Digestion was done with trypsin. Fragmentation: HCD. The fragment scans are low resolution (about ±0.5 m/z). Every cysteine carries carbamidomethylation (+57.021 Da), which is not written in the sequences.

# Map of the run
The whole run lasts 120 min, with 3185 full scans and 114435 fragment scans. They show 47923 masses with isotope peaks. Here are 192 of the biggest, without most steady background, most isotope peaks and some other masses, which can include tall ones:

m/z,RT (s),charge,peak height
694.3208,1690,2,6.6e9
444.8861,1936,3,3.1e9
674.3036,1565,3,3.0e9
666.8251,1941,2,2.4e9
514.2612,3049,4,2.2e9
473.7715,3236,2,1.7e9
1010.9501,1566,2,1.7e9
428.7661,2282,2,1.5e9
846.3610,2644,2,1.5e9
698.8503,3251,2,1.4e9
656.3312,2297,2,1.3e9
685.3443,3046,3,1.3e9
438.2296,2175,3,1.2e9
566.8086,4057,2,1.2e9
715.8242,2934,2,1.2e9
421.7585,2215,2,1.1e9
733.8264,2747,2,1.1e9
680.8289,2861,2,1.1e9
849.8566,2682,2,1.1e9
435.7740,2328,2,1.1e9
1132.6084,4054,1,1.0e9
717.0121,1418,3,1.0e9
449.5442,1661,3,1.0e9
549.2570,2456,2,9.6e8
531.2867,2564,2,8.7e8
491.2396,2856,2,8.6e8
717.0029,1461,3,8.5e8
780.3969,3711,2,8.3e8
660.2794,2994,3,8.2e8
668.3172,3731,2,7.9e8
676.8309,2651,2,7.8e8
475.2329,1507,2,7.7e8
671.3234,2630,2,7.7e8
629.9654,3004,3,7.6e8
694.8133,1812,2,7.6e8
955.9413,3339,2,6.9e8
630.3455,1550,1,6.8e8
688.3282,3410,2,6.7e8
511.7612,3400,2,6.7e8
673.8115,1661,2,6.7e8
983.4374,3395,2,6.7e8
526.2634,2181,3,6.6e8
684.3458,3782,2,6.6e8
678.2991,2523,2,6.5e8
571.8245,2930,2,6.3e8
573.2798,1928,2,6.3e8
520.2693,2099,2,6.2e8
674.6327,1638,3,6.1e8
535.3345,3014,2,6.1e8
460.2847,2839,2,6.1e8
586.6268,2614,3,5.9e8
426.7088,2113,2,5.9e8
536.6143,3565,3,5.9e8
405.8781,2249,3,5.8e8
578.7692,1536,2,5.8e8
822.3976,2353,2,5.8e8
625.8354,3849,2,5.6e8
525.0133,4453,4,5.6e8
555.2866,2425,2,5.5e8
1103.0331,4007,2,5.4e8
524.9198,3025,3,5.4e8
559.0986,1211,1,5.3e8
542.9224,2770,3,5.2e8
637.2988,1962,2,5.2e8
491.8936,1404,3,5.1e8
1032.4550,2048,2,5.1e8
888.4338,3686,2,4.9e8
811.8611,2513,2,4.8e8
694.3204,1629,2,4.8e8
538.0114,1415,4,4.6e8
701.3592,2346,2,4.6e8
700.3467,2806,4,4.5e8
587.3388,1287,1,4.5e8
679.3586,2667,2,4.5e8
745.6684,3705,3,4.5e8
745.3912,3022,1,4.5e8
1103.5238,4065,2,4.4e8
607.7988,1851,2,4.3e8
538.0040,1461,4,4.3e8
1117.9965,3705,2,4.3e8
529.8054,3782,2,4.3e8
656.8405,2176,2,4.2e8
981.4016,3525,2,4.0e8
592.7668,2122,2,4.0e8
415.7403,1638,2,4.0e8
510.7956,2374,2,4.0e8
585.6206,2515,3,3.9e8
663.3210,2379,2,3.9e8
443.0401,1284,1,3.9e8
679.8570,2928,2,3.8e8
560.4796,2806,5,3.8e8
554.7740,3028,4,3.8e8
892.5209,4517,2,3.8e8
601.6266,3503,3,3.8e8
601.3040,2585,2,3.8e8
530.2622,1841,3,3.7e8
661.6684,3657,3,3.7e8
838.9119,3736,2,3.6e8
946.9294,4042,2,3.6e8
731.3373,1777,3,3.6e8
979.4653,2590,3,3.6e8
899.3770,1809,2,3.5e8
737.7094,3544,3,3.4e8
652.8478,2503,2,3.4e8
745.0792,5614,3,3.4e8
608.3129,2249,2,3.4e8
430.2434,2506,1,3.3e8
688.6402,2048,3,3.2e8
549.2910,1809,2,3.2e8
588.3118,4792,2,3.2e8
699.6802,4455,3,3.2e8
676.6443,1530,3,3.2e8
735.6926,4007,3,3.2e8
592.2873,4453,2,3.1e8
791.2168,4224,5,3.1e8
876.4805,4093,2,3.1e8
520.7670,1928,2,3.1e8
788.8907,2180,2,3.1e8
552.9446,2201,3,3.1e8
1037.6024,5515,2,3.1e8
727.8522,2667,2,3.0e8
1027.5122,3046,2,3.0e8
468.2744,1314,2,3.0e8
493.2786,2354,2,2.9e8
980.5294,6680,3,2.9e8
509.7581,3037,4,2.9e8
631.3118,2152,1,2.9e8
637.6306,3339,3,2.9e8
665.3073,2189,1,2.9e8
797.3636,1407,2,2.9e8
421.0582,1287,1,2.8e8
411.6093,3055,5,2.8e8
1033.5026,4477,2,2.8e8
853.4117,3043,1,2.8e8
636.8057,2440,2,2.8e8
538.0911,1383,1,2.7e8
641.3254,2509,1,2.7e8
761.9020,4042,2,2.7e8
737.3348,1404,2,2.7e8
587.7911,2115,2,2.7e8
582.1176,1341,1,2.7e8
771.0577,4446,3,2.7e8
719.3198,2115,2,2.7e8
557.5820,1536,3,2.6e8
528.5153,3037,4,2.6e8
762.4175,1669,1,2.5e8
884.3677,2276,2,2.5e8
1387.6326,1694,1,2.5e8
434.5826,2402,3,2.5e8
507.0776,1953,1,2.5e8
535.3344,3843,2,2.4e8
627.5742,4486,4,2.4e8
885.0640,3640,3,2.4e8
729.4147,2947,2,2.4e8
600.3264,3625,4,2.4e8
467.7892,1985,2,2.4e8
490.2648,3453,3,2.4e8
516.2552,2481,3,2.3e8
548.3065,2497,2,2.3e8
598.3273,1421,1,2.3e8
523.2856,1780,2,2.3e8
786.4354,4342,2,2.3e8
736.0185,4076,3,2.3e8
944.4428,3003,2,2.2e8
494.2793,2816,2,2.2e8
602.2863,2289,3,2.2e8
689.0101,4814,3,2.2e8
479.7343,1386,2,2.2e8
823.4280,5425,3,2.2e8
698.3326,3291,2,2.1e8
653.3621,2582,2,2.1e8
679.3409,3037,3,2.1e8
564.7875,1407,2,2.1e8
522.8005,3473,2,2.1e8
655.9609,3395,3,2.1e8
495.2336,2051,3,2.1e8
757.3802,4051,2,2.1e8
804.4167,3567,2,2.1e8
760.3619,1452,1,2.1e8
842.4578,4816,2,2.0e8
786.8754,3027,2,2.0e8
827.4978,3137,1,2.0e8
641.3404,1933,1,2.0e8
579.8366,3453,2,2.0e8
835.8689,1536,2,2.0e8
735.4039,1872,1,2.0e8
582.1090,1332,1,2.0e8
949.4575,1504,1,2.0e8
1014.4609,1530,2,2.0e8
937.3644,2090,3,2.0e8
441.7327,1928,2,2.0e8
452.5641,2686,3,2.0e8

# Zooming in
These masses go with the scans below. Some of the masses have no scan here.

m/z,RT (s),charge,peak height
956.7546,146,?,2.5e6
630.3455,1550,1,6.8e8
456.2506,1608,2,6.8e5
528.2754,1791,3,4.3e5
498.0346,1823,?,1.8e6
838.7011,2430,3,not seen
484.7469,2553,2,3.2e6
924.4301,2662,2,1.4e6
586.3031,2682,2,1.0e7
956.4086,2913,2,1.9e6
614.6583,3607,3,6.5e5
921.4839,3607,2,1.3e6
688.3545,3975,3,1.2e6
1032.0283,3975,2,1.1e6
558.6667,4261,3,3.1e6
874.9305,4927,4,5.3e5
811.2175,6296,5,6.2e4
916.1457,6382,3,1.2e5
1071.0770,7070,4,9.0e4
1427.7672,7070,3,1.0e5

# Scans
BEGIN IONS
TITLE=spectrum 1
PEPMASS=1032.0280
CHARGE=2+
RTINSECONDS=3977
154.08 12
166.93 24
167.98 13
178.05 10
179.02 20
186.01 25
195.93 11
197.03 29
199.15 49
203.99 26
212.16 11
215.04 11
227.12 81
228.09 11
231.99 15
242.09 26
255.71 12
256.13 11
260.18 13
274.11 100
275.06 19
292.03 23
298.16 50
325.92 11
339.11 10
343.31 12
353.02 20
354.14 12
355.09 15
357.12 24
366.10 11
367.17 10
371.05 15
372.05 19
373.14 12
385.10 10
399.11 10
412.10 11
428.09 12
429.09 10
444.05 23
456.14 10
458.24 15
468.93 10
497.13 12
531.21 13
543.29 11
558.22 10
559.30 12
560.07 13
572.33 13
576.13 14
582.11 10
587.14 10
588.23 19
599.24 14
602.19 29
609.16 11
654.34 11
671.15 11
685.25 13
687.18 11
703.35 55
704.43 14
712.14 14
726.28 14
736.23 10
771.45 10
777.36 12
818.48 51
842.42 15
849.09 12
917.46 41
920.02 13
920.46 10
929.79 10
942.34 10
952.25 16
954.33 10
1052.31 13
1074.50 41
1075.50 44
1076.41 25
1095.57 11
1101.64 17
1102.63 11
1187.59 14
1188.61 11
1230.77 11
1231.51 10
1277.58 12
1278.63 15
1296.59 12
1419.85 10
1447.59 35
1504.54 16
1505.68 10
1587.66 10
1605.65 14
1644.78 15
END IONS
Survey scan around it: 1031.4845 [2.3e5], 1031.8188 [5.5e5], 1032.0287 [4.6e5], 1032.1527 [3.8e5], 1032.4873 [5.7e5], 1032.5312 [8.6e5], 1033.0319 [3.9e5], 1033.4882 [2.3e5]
Best candidate: IIACTGGCEALVDTGTALIK
Match confidence: confident, 99%
Other candidates: nothing close
Fragment assignments: {"227.12": "b2", "703.35": "y7", "818.48": "y8", "298.16": "b3", "199.15": "a2", "917.46": "y9", "1447.59": "y14", "602.19": "y6", "242.09": "y2-H2O", "444.05": "y4", "588.23": "a6", "1101.64": "y11", "1504.54": "y15", "458.24": "b4", "1605.65": "y16", "704.43": "y7 13C", "531.21": "a5", "260.18": "y2", "559.30": "b5", "1102.63": "y11 13C", "1230.77": "y12", "1505.68": "y15 13C"}

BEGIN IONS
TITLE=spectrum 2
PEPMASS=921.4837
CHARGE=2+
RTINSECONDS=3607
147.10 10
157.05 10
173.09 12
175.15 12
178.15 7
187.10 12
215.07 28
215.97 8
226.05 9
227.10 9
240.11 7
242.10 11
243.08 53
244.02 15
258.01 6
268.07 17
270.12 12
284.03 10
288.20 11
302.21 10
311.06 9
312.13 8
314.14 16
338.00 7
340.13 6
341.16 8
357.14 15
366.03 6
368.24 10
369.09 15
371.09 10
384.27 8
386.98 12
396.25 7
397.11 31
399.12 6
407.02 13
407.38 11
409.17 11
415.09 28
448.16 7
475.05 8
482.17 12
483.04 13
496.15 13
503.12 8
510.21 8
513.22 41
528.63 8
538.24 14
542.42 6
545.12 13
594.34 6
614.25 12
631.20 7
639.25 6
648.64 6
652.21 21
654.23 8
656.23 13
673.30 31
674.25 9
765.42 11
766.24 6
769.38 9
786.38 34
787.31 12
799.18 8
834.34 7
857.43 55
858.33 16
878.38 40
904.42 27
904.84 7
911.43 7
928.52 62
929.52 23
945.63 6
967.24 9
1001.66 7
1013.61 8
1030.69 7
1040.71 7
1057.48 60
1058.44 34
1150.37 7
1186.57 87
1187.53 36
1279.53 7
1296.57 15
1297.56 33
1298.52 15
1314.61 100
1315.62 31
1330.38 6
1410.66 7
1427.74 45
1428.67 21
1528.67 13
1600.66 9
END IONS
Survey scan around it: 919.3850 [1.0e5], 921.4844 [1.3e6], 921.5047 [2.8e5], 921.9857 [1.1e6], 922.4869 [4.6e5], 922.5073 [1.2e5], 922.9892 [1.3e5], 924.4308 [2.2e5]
Best candidate: LEATLQEEAAIQQELR
Match confidence: confident, 99%
Other candidates: nothing close
Fragment assignments: {"1314.61": "y11", "1186.57": "y10", "928.52": "y8", "1057.48": "y9", "857.43": "y7", "243.08": "b2", "1427.74": "y12", "1187.53": "y10 13C", "786.38": "y6", "1058.44": "y9 13C", "1297.56": "b12", "397.11": "b4-H2O", "673.30": "y5", "1315.62": "y11 13C", "215.07": "a2", "415.09": "b4", "929.52": "y8 13C", "1428.67": "y12 13C", "314.14": "b3", "858.33": "y7 13C", "1296.57": "y11-H2O", "1298.52": "b12 13C", "1528.67": "y13", "545.12": "y4", "656.23": "b6", "787.31": "y6 13C", "270.12": "y2-H2O", "175.15": "y1", "288.20": "y2", "157.05": "y1-H2O", "674.25": "y5 13C", "769.38": "y6-NH3", "510.21": "b5-H2O", "1410.66": "y12-NH3", "911.43": "y8-NH3", "1279.53": "b12-H2O", "399.12": "y3-H2O", "639.25": "b6-NH3"}

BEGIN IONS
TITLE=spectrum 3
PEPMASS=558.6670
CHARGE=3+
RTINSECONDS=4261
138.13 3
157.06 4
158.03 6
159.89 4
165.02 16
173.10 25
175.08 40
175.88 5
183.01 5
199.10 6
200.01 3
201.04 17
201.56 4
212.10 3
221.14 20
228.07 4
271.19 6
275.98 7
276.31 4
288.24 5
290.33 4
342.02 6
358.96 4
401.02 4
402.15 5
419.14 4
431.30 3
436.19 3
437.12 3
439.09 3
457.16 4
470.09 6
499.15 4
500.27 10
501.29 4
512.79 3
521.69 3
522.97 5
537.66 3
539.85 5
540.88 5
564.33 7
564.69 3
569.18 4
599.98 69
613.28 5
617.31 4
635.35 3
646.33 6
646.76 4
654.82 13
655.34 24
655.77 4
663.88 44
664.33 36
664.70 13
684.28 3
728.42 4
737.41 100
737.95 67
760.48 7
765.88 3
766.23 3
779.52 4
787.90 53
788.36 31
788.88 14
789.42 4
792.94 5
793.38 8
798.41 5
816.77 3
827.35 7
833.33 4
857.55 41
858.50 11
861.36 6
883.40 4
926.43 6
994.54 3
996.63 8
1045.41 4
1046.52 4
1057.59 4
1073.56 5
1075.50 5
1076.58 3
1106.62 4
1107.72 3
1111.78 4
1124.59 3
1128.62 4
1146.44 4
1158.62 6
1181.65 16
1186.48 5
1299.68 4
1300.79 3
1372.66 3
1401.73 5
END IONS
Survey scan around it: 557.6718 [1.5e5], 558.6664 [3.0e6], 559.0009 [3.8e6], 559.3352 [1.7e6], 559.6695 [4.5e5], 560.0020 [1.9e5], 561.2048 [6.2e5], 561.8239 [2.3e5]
Best candidate: VTFQANRPFLVLIR
Match confidence: confident, 99%
Other candidates: nothing close
Fragment assignments: {"737.41": "y12²⁺", "599.98": "y10²⁺", "787.90": "y13²⁺", "663.88": "y11²⁺", "857.55": "y7", "175.08": "y1", "173.10": "a2", "201.04": "b2", "1181.65": "y10-NH3", "654.82": "y11-H2O²⁺", "858.50": "y7 13C", "500.27": "y4", "996.63": "y8-NH3", "564.33": "y9²⁺", "760.48": "y6", "158.03": "y1-NH3", "271.19": "y2-NH3", "288.24": "y2", "157.06": "y1-H2O", "501.29": "y4 13C"}

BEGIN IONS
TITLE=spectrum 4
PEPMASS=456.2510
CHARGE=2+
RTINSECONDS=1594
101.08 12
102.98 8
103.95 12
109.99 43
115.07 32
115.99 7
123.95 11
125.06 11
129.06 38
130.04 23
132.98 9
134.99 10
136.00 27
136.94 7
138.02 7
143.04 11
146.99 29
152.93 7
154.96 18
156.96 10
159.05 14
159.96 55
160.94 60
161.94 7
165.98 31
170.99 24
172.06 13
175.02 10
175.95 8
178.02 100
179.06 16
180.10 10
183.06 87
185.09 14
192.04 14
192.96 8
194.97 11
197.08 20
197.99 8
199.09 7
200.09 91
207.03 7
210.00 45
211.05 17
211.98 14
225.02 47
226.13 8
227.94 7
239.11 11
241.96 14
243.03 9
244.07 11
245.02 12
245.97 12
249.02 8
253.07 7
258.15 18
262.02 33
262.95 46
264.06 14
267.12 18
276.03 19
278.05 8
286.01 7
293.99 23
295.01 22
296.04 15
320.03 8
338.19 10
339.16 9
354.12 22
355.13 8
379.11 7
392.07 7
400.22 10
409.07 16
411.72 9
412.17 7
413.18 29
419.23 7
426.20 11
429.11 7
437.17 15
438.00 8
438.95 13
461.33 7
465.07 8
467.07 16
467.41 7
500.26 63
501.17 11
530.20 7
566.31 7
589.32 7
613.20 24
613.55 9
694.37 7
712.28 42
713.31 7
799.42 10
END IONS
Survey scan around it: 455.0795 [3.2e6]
Best candidate: AQVISHEK
Match confidence: confident, 99%
Other candidates: nothing close
Fragment assignments: {"200.09": "b2", "183.06": "b2-NH3", "500.26": "y4", "109.99": "immonium H", "712.28": "y6", "129.06": "y1-H2O", "413.18": "y3", "146.99": "y1", "613.20": "y5", "276.03": "y2", "501.17": "y4 13C", "694.37": "y6-H2O", "713.31": "y6 13C", "412.17": "b4"}

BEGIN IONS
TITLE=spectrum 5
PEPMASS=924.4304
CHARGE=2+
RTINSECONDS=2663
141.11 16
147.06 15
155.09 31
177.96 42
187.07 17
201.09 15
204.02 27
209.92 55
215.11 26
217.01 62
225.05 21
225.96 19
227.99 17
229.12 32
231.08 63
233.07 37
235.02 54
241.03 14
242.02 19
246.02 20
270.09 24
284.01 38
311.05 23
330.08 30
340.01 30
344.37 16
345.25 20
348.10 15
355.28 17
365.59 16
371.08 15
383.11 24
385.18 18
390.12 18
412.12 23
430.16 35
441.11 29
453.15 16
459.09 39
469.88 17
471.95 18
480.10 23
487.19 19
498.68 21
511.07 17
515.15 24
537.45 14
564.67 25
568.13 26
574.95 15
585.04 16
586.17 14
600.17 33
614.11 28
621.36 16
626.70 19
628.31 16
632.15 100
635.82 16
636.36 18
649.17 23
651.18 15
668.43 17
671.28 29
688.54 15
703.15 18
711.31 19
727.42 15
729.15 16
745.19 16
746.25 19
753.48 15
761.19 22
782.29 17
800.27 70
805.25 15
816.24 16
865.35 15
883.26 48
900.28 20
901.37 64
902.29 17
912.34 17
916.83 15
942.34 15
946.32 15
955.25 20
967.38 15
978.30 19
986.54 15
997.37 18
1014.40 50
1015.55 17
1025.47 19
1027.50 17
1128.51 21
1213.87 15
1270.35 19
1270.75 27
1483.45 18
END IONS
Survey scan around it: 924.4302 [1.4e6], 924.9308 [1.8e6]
Best candidate: GDKESDPATINAATELDT
Match confidence: confident, 99%
Other candidates: nothing close
Fragment assignments: {"632.15": "b6", "800.27": "b8", "901.37": "b9", "217.01": "y2-H2O", "235.02": "y2", "1014.40": "b10", "883.26": "b9-H2O", "284.01": "b3-NH3", "430.16": "b4", "600.17": "b12²⁺", "330.08": "y3-H2O", "614.11": "b6-H2O", "412.12": "b4-H2O", "649.17": "y6", "1128.51": "b11", "711.31": "b7-H2O", "997.37": "b10-NH3", "902.29": "b9 13C", "1015.55": "b10 13C", "782.29": "b8-H2O", "729.15": "b7", "348.10": "y3"}

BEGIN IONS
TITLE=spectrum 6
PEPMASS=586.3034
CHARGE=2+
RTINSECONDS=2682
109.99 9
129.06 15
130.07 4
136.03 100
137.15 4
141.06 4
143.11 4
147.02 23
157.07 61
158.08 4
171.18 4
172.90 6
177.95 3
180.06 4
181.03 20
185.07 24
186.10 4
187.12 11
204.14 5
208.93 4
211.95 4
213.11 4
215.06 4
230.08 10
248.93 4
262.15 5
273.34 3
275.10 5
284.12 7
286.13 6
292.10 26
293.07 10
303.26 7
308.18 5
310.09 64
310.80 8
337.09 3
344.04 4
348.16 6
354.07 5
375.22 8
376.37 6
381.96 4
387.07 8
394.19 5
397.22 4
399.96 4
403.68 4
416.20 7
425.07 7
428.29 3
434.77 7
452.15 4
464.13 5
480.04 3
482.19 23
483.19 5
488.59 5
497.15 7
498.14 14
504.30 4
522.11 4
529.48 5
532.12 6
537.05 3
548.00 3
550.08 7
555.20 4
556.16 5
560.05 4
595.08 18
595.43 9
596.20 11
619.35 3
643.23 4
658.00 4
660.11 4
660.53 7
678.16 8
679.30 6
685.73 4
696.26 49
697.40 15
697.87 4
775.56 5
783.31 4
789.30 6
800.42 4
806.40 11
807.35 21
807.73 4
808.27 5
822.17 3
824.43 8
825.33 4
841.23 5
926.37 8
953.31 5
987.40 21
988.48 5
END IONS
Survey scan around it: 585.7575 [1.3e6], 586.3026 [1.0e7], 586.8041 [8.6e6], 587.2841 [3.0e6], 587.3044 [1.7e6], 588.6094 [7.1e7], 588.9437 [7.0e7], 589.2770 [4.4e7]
Best candidate: ALYQTLGDYK
Match confidence: confident, 99%
Other candidates: nothing close
Fragment assignments: {"136.03": "immonium Y", "310.09": "y2", "157.07": "a2", "696.26": "y6", "292.10": "y2-H2O", "185.07": "b2", "482.19": "y4", "147.02": "y1", "987.40": "y8", "807.35": "y7-NH3", "697.40": "y6 13C", "129.06": "y1-H2O", "806.40": "y7-H2O", "595.43": "y5", "824.43": "y7", "425.07": "y3", "348.16": "b3", "988.48": "y8 13C", "483.19": "y4 13C", "464.13": "y4-H2O", "825.33": "y7 13C"}

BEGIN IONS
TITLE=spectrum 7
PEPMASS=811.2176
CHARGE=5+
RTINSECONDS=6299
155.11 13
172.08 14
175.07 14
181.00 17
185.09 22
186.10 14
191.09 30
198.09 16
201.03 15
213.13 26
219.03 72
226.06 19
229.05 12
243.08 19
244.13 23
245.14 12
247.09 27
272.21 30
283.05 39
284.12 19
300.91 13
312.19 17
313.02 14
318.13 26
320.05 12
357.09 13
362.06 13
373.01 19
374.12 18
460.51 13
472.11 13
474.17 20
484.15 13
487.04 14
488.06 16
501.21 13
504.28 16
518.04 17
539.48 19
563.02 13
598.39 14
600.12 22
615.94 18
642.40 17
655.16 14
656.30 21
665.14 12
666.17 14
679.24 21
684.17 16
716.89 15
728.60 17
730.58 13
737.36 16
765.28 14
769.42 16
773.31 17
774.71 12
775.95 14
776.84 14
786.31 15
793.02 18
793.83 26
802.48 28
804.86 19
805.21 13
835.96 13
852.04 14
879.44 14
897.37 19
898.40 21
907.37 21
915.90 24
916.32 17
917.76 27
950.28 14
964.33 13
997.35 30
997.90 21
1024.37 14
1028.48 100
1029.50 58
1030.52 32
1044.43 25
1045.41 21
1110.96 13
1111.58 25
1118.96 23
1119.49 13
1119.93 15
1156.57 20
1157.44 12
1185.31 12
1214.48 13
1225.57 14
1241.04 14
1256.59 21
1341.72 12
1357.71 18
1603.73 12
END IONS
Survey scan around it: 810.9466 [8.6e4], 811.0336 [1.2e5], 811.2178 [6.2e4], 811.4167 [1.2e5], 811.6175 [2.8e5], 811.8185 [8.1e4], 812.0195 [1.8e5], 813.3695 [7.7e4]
Best candidate: AFVPGQPFELQFLVLENEYQVFVNSKPICQFAHR
Match confidence: confident, 99%
Other candidates: nothing close
Fragment assignments: {"1028.48": "y8", "219.03": "b2", "1029.50": "y8 13C", "191.09": "a2", "802.48": "y13²⁺", "318.13": "b3", "1111.58": "b19²⁺", "1118.96": "y18²⁺", "600.12": "b6", "679.24": "b7-H2O or y11²⁺", "1156.57": "y9", "1357.71": "y11", "312.19": "y2", "201.03": "b2-H2O", "175.07": "y1", "852.04": "y14²⁺", "1225.57": "y10-H2O or b21²⁺", "472.11": "b5", "1214.48": "b11", "1603.73": "y13", "1157.44": "y9 13C"}

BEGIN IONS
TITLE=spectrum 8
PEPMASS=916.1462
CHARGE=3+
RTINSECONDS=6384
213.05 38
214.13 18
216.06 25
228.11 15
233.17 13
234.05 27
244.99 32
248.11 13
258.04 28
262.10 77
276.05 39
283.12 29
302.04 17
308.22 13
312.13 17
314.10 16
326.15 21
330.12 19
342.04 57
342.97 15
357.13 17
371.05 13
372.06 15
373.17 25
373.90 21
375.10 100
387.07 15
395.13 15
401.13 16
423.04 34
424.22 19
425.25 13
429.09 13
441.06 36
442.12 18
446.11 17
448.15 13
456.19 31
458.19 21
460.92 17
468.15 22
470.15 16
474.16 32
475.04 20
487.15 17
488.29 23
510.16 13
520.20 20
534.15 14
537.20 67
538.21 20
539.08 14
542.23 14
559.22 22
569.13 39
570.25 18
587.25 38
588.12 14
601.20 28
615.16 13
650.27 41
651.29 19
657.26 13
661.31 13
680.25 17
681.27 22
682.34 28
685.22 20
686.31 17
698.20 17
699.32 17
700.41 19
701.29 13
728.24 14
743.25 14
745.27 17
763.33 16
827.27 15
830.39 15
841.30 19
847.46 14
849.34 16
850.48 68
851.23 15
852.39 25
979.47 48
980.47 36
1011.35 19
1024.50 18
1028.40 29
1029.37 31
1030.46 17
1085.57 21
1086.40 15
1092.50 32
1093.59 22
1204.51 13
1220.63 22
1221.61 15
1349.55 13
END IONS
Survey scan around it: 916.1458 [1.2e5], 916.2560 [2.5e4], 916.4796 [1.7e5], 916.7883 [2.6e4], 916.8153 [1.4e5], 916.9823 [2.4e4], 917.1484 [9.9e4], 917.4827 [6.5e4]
Best candidate: (carb)-SMLVLLPDEVSGLEQLESIINFEK
Match confidence: likely, 70%
Other candidates: nothing close
Fragment assignments: {"375.10": "b3", "262.10": "b2", "850.48": "y7", "537.20": "y4", "979.47": "y8", "650.27": "y5", "276.05": "y2", "587.25": "b5", "980.47": "y8 13C", "423.04": "y3", "1092.50": "y9", "474.16": "b4", "456.19": "b4-H2O", "682.34": "b6-H2O", "258.04": "y2-H2O", "234.05": "a2", "1093.59": "y9 13C", "1220.63": "y10", "559.22": "a5", "520.20": "y4-NH3", "538.21": "y4 13C", "651.29": "y5 13C", "700.41": "b6", "357.13": "b3-H2O", "699.32": "b13²⁺", "763.33": "y6", "1221.61": "y10 13C", "588.12": "b5 13C", "1349.55": "y11"}

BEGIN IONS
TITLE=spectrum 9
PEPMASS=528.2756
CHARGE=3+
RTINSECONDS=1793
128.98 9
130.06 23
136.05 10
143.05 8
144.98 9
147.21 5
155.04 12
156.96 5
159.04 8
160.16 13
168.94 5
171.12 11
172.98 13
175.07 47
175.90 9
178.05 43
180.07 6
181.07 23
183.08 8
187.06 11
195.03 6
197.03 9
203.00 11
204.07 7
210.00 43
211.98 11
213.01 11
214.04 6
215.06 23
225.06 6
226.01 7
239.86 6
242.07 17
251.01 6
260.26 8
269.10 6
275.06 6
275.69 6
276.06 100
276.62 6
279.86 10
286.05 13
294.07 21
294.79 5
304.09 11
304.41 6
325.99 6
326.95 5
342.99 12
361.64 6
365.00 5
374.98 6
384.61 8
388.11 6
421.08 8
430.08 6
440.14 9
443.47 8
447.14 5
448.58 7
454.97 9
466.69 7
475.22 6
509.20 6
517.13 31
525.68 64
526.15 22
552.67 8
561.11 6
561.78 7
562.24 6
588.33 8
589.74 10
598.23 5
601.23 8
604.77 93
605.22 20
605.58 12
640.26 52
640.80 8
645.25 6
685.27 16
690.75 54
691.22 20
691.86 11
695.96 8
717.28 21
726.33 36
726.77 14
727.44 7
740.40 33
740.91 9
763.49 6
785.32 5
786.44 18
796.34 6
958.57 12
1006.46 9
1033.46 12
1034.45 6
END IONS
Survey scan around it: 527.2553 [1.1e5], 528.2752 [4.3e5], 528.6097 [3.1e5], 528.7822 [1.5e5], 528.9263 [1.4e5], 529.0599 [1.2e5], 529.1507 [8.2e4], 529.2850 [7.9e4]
Best candidate: MATASAPGRPGPNSLR
Match confidence: confident, 99%
Other candidates: nothing close
Fragment assignments: {"276.06": "a3", "604.77": "b13²⁺ or y12²⁺", "525.68": "y10²⁺", "690.75": "y14²⁺", "640.26": "y13²⁺", "175.07": "y1", "726.33": "y15²⁺", "740.40": "y7", "286.05": "b3-H2O", "304.09": "b3", "203.00": "b2"}

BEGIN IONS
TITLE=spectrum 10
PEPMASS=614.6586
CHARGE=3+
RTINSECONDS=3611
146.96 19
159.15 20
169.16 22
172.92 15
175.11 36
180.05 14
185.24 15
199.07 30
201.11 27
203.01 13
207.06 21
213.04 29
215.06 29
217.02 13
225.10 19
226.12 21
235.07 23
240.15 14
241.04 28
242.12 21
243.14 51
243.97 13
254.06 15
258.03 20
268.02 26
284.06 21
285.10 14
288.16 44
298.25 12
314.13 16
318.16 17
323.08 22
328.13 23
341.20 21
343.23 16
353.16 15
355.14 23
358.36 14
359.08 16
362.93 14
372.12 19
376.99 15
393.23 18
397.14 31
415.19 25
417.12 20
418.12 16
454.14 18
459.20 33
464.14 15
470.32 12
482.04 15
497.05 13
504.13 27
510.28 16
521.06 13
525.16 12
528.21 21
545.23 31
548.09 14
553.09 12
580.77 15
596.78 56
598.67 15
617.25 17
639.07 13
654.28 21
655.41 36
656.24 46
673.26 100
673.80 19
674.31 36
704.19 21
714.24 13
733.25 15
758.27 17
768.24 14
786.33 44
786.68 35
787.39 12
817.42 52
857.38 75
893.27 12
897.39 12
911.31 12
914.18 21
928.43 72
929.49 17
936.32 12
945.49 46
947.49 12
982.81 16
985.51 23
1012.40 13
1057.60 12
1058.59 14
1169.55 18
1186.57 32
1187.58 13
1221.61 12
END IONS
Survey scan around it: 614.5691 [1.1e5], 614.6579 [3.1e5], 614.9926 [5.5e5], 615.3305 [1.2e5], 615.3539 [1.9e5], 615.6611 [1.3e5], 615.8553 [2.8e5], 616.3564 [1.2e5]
Same neutral mass as scan 2, at another charge and at about the same time. Recurring here: scan 2's y1, y2, y4, y5, y6, y7, y8 and y10.
Best candidate: LEATLQEEAAIQQELR
Match confidence: confident, 99%
Other candidates: nothing close
Fragment assignments: {"673.26": "y5", "857.38": "y7", "928.43": "y8", "243.14": "b2", "656.24": "b6", "786.33": "y6", "288.16": "y2", "175.11": "y1", "1186.57": "y10", "545.23": "y4", "397.14": "b4-H2O", "215.06": "a2", "415.19": "b4", "985.51": "b9", "528.21": "b5", "417.12": "y3", "1169.55": "b11", "929.49": "y8 13C", "314.13": "b3", "714.24": "y12²⁺", "1187.58": "y10 13C"}

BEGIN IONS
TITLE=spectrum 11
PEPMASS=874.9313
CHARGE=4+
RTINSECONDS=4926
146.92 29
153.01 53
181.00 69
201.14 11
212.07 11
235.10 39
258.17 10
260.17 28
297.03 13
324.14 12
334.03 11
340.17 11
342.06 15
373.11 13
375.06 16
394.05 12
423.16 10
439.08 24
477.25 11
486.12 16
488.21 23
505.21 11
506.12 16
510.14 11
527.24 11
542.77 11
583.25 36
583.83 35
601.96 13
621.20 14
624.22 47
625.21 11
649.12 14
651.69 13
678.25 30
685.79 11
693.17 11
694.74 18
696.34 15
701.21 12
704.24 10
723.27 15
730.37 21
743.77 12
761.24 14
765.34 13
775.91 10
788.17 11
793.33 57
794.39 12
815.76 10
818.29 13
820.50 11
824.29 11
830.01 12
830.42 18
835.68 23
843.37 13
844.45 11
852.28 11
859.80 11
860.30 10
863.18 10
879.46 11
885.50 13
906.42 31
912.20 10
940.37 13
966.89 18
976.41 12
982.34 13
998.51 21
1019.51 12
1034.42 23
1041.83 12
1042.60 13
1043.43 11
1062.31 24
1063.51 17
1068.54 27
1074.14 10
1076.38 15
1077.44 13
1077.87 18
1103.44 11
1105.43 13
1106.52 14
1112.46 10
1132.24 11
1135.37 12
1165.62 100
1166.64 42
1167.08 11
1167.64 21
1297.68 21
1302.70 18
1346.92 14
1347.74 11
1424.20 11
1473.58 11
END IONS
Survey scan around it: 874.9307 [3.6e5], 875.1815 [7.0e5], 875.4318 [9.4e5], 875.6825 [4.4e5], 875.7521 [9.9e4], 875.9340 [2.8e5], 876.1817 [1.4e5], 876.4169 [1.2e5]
Best candidate: (carb)-HPPEDGKPNYLNCYVYGFHPPQIEIDLLK
Match confidence: possible, 45%
Other candidates: nothing close
Fragment assignments: {"1165.62": "y10", "181.00": "b1", "153.01": "a1", "583.25": "y10²⁺", "146.92": "y1", "260.17": "y2", "1068.54": "y9", "835.68": "y14²⁺", "488.21": "y4", "730.37": "y6", "1302.70": "y11", "375.06": "b3", "486.12": "b4-H2O", "843.37": "y7", "373.11": "y3", "1103.44": "y18²⁺"}

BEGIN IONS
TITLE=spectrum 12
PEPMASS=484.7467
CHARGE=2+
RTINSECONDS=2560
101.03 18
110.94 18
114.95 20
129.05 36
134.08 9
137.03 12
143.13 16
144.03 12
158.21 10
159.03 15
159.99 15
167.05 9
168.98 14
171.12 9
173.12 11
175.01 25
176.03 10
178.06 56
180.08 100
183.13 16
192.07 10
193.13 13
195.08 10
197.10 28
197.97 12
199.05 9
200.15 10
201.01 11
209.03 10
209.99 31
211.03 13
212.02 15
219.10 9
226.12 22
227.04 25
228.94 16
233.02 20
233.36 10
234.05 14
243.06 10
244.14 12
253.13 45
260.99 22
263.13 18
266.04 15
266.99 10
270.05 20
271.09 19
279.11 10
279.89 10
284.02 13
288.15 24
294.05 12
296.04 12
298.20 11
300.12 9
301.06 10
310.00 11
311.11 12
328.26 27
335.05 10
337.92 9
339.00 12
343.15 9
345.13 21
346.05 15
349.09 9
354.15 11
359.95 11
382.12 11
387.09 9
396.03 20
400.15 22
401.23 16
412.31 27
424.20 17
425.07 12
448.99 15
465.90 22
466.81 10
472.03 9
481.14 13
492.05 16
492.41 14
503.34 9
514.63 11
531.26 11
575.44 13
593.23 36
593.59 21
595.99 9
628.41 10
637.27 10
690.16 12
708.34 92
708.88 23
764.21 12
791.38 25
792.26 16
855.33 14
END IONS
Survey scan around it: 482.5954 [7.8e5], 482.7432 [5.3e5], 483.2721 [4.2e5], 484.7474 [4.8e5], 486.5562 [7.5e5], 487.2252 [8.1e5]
Best candidate: LM(ox)DTFGIR
Match confidence: confident, 99%
Other candidates: nothing close
Fragment assignments: {"708.34": "y6", "593.23": "y5", "175.01": "y1", "288.15": "y2", "260.99": "b2", "345.13": "y3", "233.02": "a2", "855.33": "y7", "243.06": "b2-H2O"}

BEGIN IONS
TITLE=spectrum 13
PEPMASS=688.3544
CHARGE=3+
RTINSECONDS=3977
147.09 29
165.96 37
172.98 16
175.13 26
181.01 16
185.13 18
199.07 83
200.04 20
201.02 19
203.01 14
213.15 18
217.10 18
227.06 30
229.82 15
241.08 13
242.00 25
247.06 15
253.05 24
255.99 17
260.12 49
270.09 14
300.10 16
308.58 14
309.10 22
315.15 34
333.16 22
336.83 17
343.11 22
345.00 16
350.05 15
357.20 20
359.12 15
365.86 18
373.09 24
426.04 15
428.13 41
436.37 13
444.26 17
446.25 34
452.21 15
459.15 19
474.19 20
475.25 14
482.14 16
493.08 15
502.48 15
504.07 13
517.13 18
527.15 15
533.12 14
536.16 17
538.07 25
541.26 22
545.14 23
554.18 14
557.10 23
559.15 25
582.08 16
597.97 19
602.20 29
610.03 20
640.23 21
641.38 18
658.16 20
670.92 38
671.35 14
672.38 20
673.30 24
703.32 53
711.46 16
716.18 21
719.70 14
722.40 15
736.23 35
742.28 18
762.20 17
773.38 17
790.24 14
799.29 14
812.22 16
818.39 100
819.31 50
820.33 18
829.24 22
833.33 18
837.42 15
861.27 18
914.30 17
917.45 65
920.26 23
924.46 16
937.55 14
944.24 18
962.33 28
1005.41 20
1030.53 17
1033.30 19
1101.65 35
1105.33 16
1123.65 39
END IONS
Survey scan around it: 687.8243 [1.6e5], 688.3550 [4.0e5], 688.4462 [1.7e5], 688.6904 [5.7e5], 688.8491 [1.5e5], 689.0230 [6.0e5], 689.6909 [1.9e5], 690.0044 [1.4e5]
Same neutral mass as scan 1, in a different charge state and at about the same time. Recurring here: scan 1's b2, b5, y2, y4, y7, y8, y9 and y11.
Best candidate: IIACTGGCEALVDTGTALIK
Match confidence: confident, 99%
Other candidates: nothing close
Fragment assignments: {"818.39": "y8", "199.07": "a2", "917.45": "y9", "703.32": "y7", "819.31": "y8 13C", "260.12": "y2", "1101.65": "y11", "227.06": "b2", "147.09": "y1", "962.33": "b9", "559.15": "b5", "673.30": "b7", "1033.30": "b10", "833.33": "b8", "517.13": "b10²⁺", "444.26": "y4", "1030.53": "y10"}

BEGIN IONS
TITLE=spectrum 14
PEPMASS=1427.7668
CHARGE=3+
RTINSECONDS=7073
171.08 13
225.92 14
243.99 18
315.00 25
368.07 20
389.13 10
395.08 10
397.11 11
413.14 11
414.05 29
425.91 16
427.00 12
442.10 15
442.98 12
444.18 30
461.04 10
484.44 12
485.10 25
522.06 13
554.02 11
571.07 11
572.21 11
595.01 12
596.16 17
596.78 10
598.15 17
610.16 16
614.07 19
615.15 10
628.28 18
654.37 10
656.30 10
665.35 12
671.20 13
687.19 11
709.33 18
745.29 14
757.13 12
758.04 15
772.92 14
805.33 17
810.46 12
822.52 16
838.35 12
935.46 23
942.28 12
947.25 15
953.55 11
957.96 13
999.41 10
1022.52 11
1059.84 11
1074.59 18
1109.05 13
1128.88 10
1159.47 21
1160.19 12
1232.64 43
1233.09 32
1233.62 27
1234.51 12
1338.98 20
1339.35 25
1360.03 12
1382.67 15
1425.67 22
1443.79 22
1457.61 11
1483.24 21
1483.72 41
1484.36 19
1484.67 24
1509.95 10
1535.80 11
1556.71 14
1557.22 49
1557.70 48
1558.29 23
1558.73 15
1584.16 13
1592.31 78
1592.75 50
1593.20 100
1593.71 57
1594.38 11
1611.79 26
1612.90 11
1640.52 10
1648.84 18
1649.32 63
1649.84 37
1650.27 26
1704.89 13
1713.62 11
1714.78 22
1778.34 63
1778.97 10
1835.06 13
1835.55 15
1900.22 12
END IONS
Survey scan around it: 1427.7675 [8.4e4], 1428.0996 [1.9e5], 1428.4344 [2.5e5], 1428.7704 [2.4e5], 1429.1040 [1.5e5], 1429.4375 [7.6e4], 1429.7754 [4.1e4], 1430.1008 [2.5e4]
Best candidate: VADQAELEEIAFDSSLVFTATEFRPAPLQAVLPGLLGPLR
Match confidence: confident, 99%
Other candidates: nothing close
Fragment assignments: {"1592.31": "y30²⁺", "1778.34": "y33²⁺", "1649.32": "y31²⁺", "1557.22": "y29²⁺", "1232.64": "y23²⁺", "1483.72": "y28²⁺", "414.05": "b4", "1233.62": "y12", "1611.79": "y16", "485.10": "b5", "935.46": "y9", "1425.67": "y27²⁺", "1443.79": "y14", "1338.98": "y25²⁺", "368.07": "y3-NH3", "614.07": "b6", "805.33": "y8-NH3", "596.16": "b6-H2O", "822.52": "y8", "758.04": "y15²⁺", "1382.67": "y26²⁺", "442.10": "y4", "1109.05": "y21²⁺", "171.08": "b2", "957.96": "y18²⁺", "1234.51": "y12 13C", "838.35": "b8-H2O", "1022.52": "y19²⁺", "1713.62": "y32²⁺", "1612.90": "y16 13C", "615.15": "b6 13C", "1778.97": "b33²⁺"}

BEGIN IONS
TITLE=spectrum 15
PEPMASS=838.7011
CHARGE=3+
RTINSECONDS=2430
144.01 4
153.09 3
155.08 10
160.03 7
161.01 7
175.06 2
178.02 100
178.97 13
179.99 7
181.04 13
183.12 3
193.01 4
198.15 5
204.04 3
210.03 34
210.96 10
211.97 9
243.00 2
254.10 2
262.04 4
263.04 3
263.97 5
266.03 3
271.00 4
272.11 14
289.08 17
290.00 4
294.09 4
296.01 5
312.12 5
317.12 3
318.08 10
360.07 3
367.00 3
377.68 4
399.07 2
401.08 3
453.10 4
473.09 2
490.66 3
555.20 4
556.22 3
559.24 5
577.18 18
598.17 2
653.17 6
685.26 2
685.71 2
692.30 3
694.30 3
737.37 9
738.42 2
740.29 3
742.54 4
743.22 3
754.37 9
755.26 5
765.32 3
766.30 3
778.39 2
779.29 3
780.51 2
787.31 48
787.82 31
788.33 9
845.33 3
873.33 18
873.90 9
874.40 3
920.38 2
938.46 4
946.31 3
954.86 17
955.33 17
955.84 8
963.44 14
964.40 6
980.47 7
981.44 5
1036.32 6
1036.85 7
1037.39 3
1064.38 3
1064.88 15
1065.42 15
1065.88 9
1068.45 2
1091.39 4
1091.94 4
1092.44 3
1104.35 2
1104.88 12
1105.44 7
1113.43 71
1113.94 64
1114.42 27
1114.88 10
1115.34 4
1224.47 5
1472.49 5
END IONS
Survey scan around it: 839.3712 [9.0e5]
Best candidate: CQPGYYGDGFQCTPEPTQRPR
Match confidence: confident, 99%
Other candidates: nothing close
Fragment assignments: {"1113.43": "y19²⁺", "787.31": "y13²⁺", "873.33": "y15²⁺", "955.33": "y16²⁺", "289.08": "b2", "1064.88": "y18²⁺", "963.44": "y8-NH3", "272.11": "y2", "1104.88": "y19-H2O²⁺ or y19-NH3²⁺", "737.37": "y6-NH3", "754.37": "y6", "964.40": "y8-NH3 13C", "755.26": "y6 13C", "175.06": "y1", "738.42": "y6-NH3 13C"}

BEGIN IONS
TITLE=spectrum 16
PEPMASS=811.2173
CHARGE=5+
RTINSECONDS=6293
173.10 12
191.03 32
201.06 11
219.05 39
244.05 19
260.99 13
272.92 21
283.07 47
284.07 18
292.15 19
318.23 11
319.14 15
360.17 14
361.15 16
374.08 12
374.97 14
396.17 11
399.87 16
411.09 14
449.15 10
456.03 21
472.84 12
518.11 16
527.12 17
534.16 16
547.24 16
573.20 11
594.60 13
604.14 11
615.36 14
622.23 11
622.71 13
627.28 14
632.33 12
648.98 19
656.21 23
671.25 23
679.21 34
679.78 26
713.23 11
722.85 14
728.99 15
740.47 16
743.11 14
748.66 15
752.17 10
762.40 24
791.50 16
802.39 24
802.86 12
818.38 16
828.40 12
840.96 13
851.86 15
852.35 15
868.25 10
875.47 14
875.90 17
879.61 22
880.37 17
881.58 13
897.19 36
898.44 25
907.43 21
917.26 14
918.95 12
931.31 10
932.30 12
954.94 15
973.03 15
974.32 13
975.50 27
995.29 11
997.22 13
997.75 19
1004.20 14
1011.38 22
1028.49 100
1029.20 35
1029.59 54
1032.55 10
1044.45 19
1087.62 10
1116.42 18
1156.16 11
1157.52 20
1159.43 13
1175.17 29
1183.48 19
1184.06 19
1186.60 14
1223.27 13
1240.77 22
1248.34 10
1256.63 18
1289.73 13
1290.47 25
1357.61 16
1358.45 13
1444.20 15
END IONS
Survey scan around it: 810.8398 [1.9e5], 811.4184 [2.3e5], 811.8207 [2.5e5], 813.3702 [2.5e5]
Same precursor as scan 7 and at about the same time. Shared peaks include scan 7's b2, b3, y8 and y11.
Best candidate: AFVPGQPFELQFLVLENEYQVFVNSKPICQFAHR
Match confidence: probable, 90%
Other candidates: nothing close
Fragment assignments: {"1028.49": "y8", "219.05": "b2", "679.21": "y11²⁺ or b7-H2O", "191.03": "a2", "1183.48": "y19²⁺", "997.75": "y16²⁺", "818.38": "y6", "1357.61": "y11", "1289.73": "y21²⁺ or b22-H2O²⁺", "1358.45": "y11 13C", "201.06": "b2-H2O", "318.23": "b3", "931.31": "y7"}

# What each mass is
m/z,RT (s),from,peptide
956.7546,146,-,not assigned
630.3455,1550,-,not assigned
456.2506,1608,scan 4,AQVISHEK
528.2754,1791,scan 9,MATASAPGRPGPNSLR
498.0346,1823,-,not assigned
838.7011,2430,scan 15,CQPGYYGDGFQCTPEPTQRPR
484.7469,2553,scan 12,LM(ox)DTFGIR
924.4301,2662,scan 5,GDKESDPATINAATELDT
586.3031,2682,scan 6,ALYQTLGDYK
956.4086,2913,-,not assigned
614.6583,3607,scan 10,LEATLQEEAAIQQELR
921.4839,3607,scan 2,LEATLQEEAAIQQELR
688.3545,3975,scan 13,IIACTGGCEALVDTGTALIK
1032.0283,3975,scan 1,IIACTGGCEALVDTGTALIK
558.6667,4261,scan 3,VTFQANRPFLVLIR
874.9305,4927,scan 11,(carb)-HPPEDGKPNYLNCYVYGFHPPQIEIDLLK (only a guess)
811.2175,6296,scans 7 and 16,AFVPGQPFELQFLVLENEYQVFVNSKPICQFAHR
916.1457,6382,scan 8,(carb)-SMLVLLPDEVSGLEQLESIINFEK (uncertain)
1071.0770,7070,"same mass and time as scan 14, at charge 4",VADQAELEEIAFDSSLVFTATEFRPAPLQAVLPGLLGPLR
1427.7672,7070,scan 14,VADQAELEEIAFDSSLVFTATEFRPAPLQAVLPGLLGPLR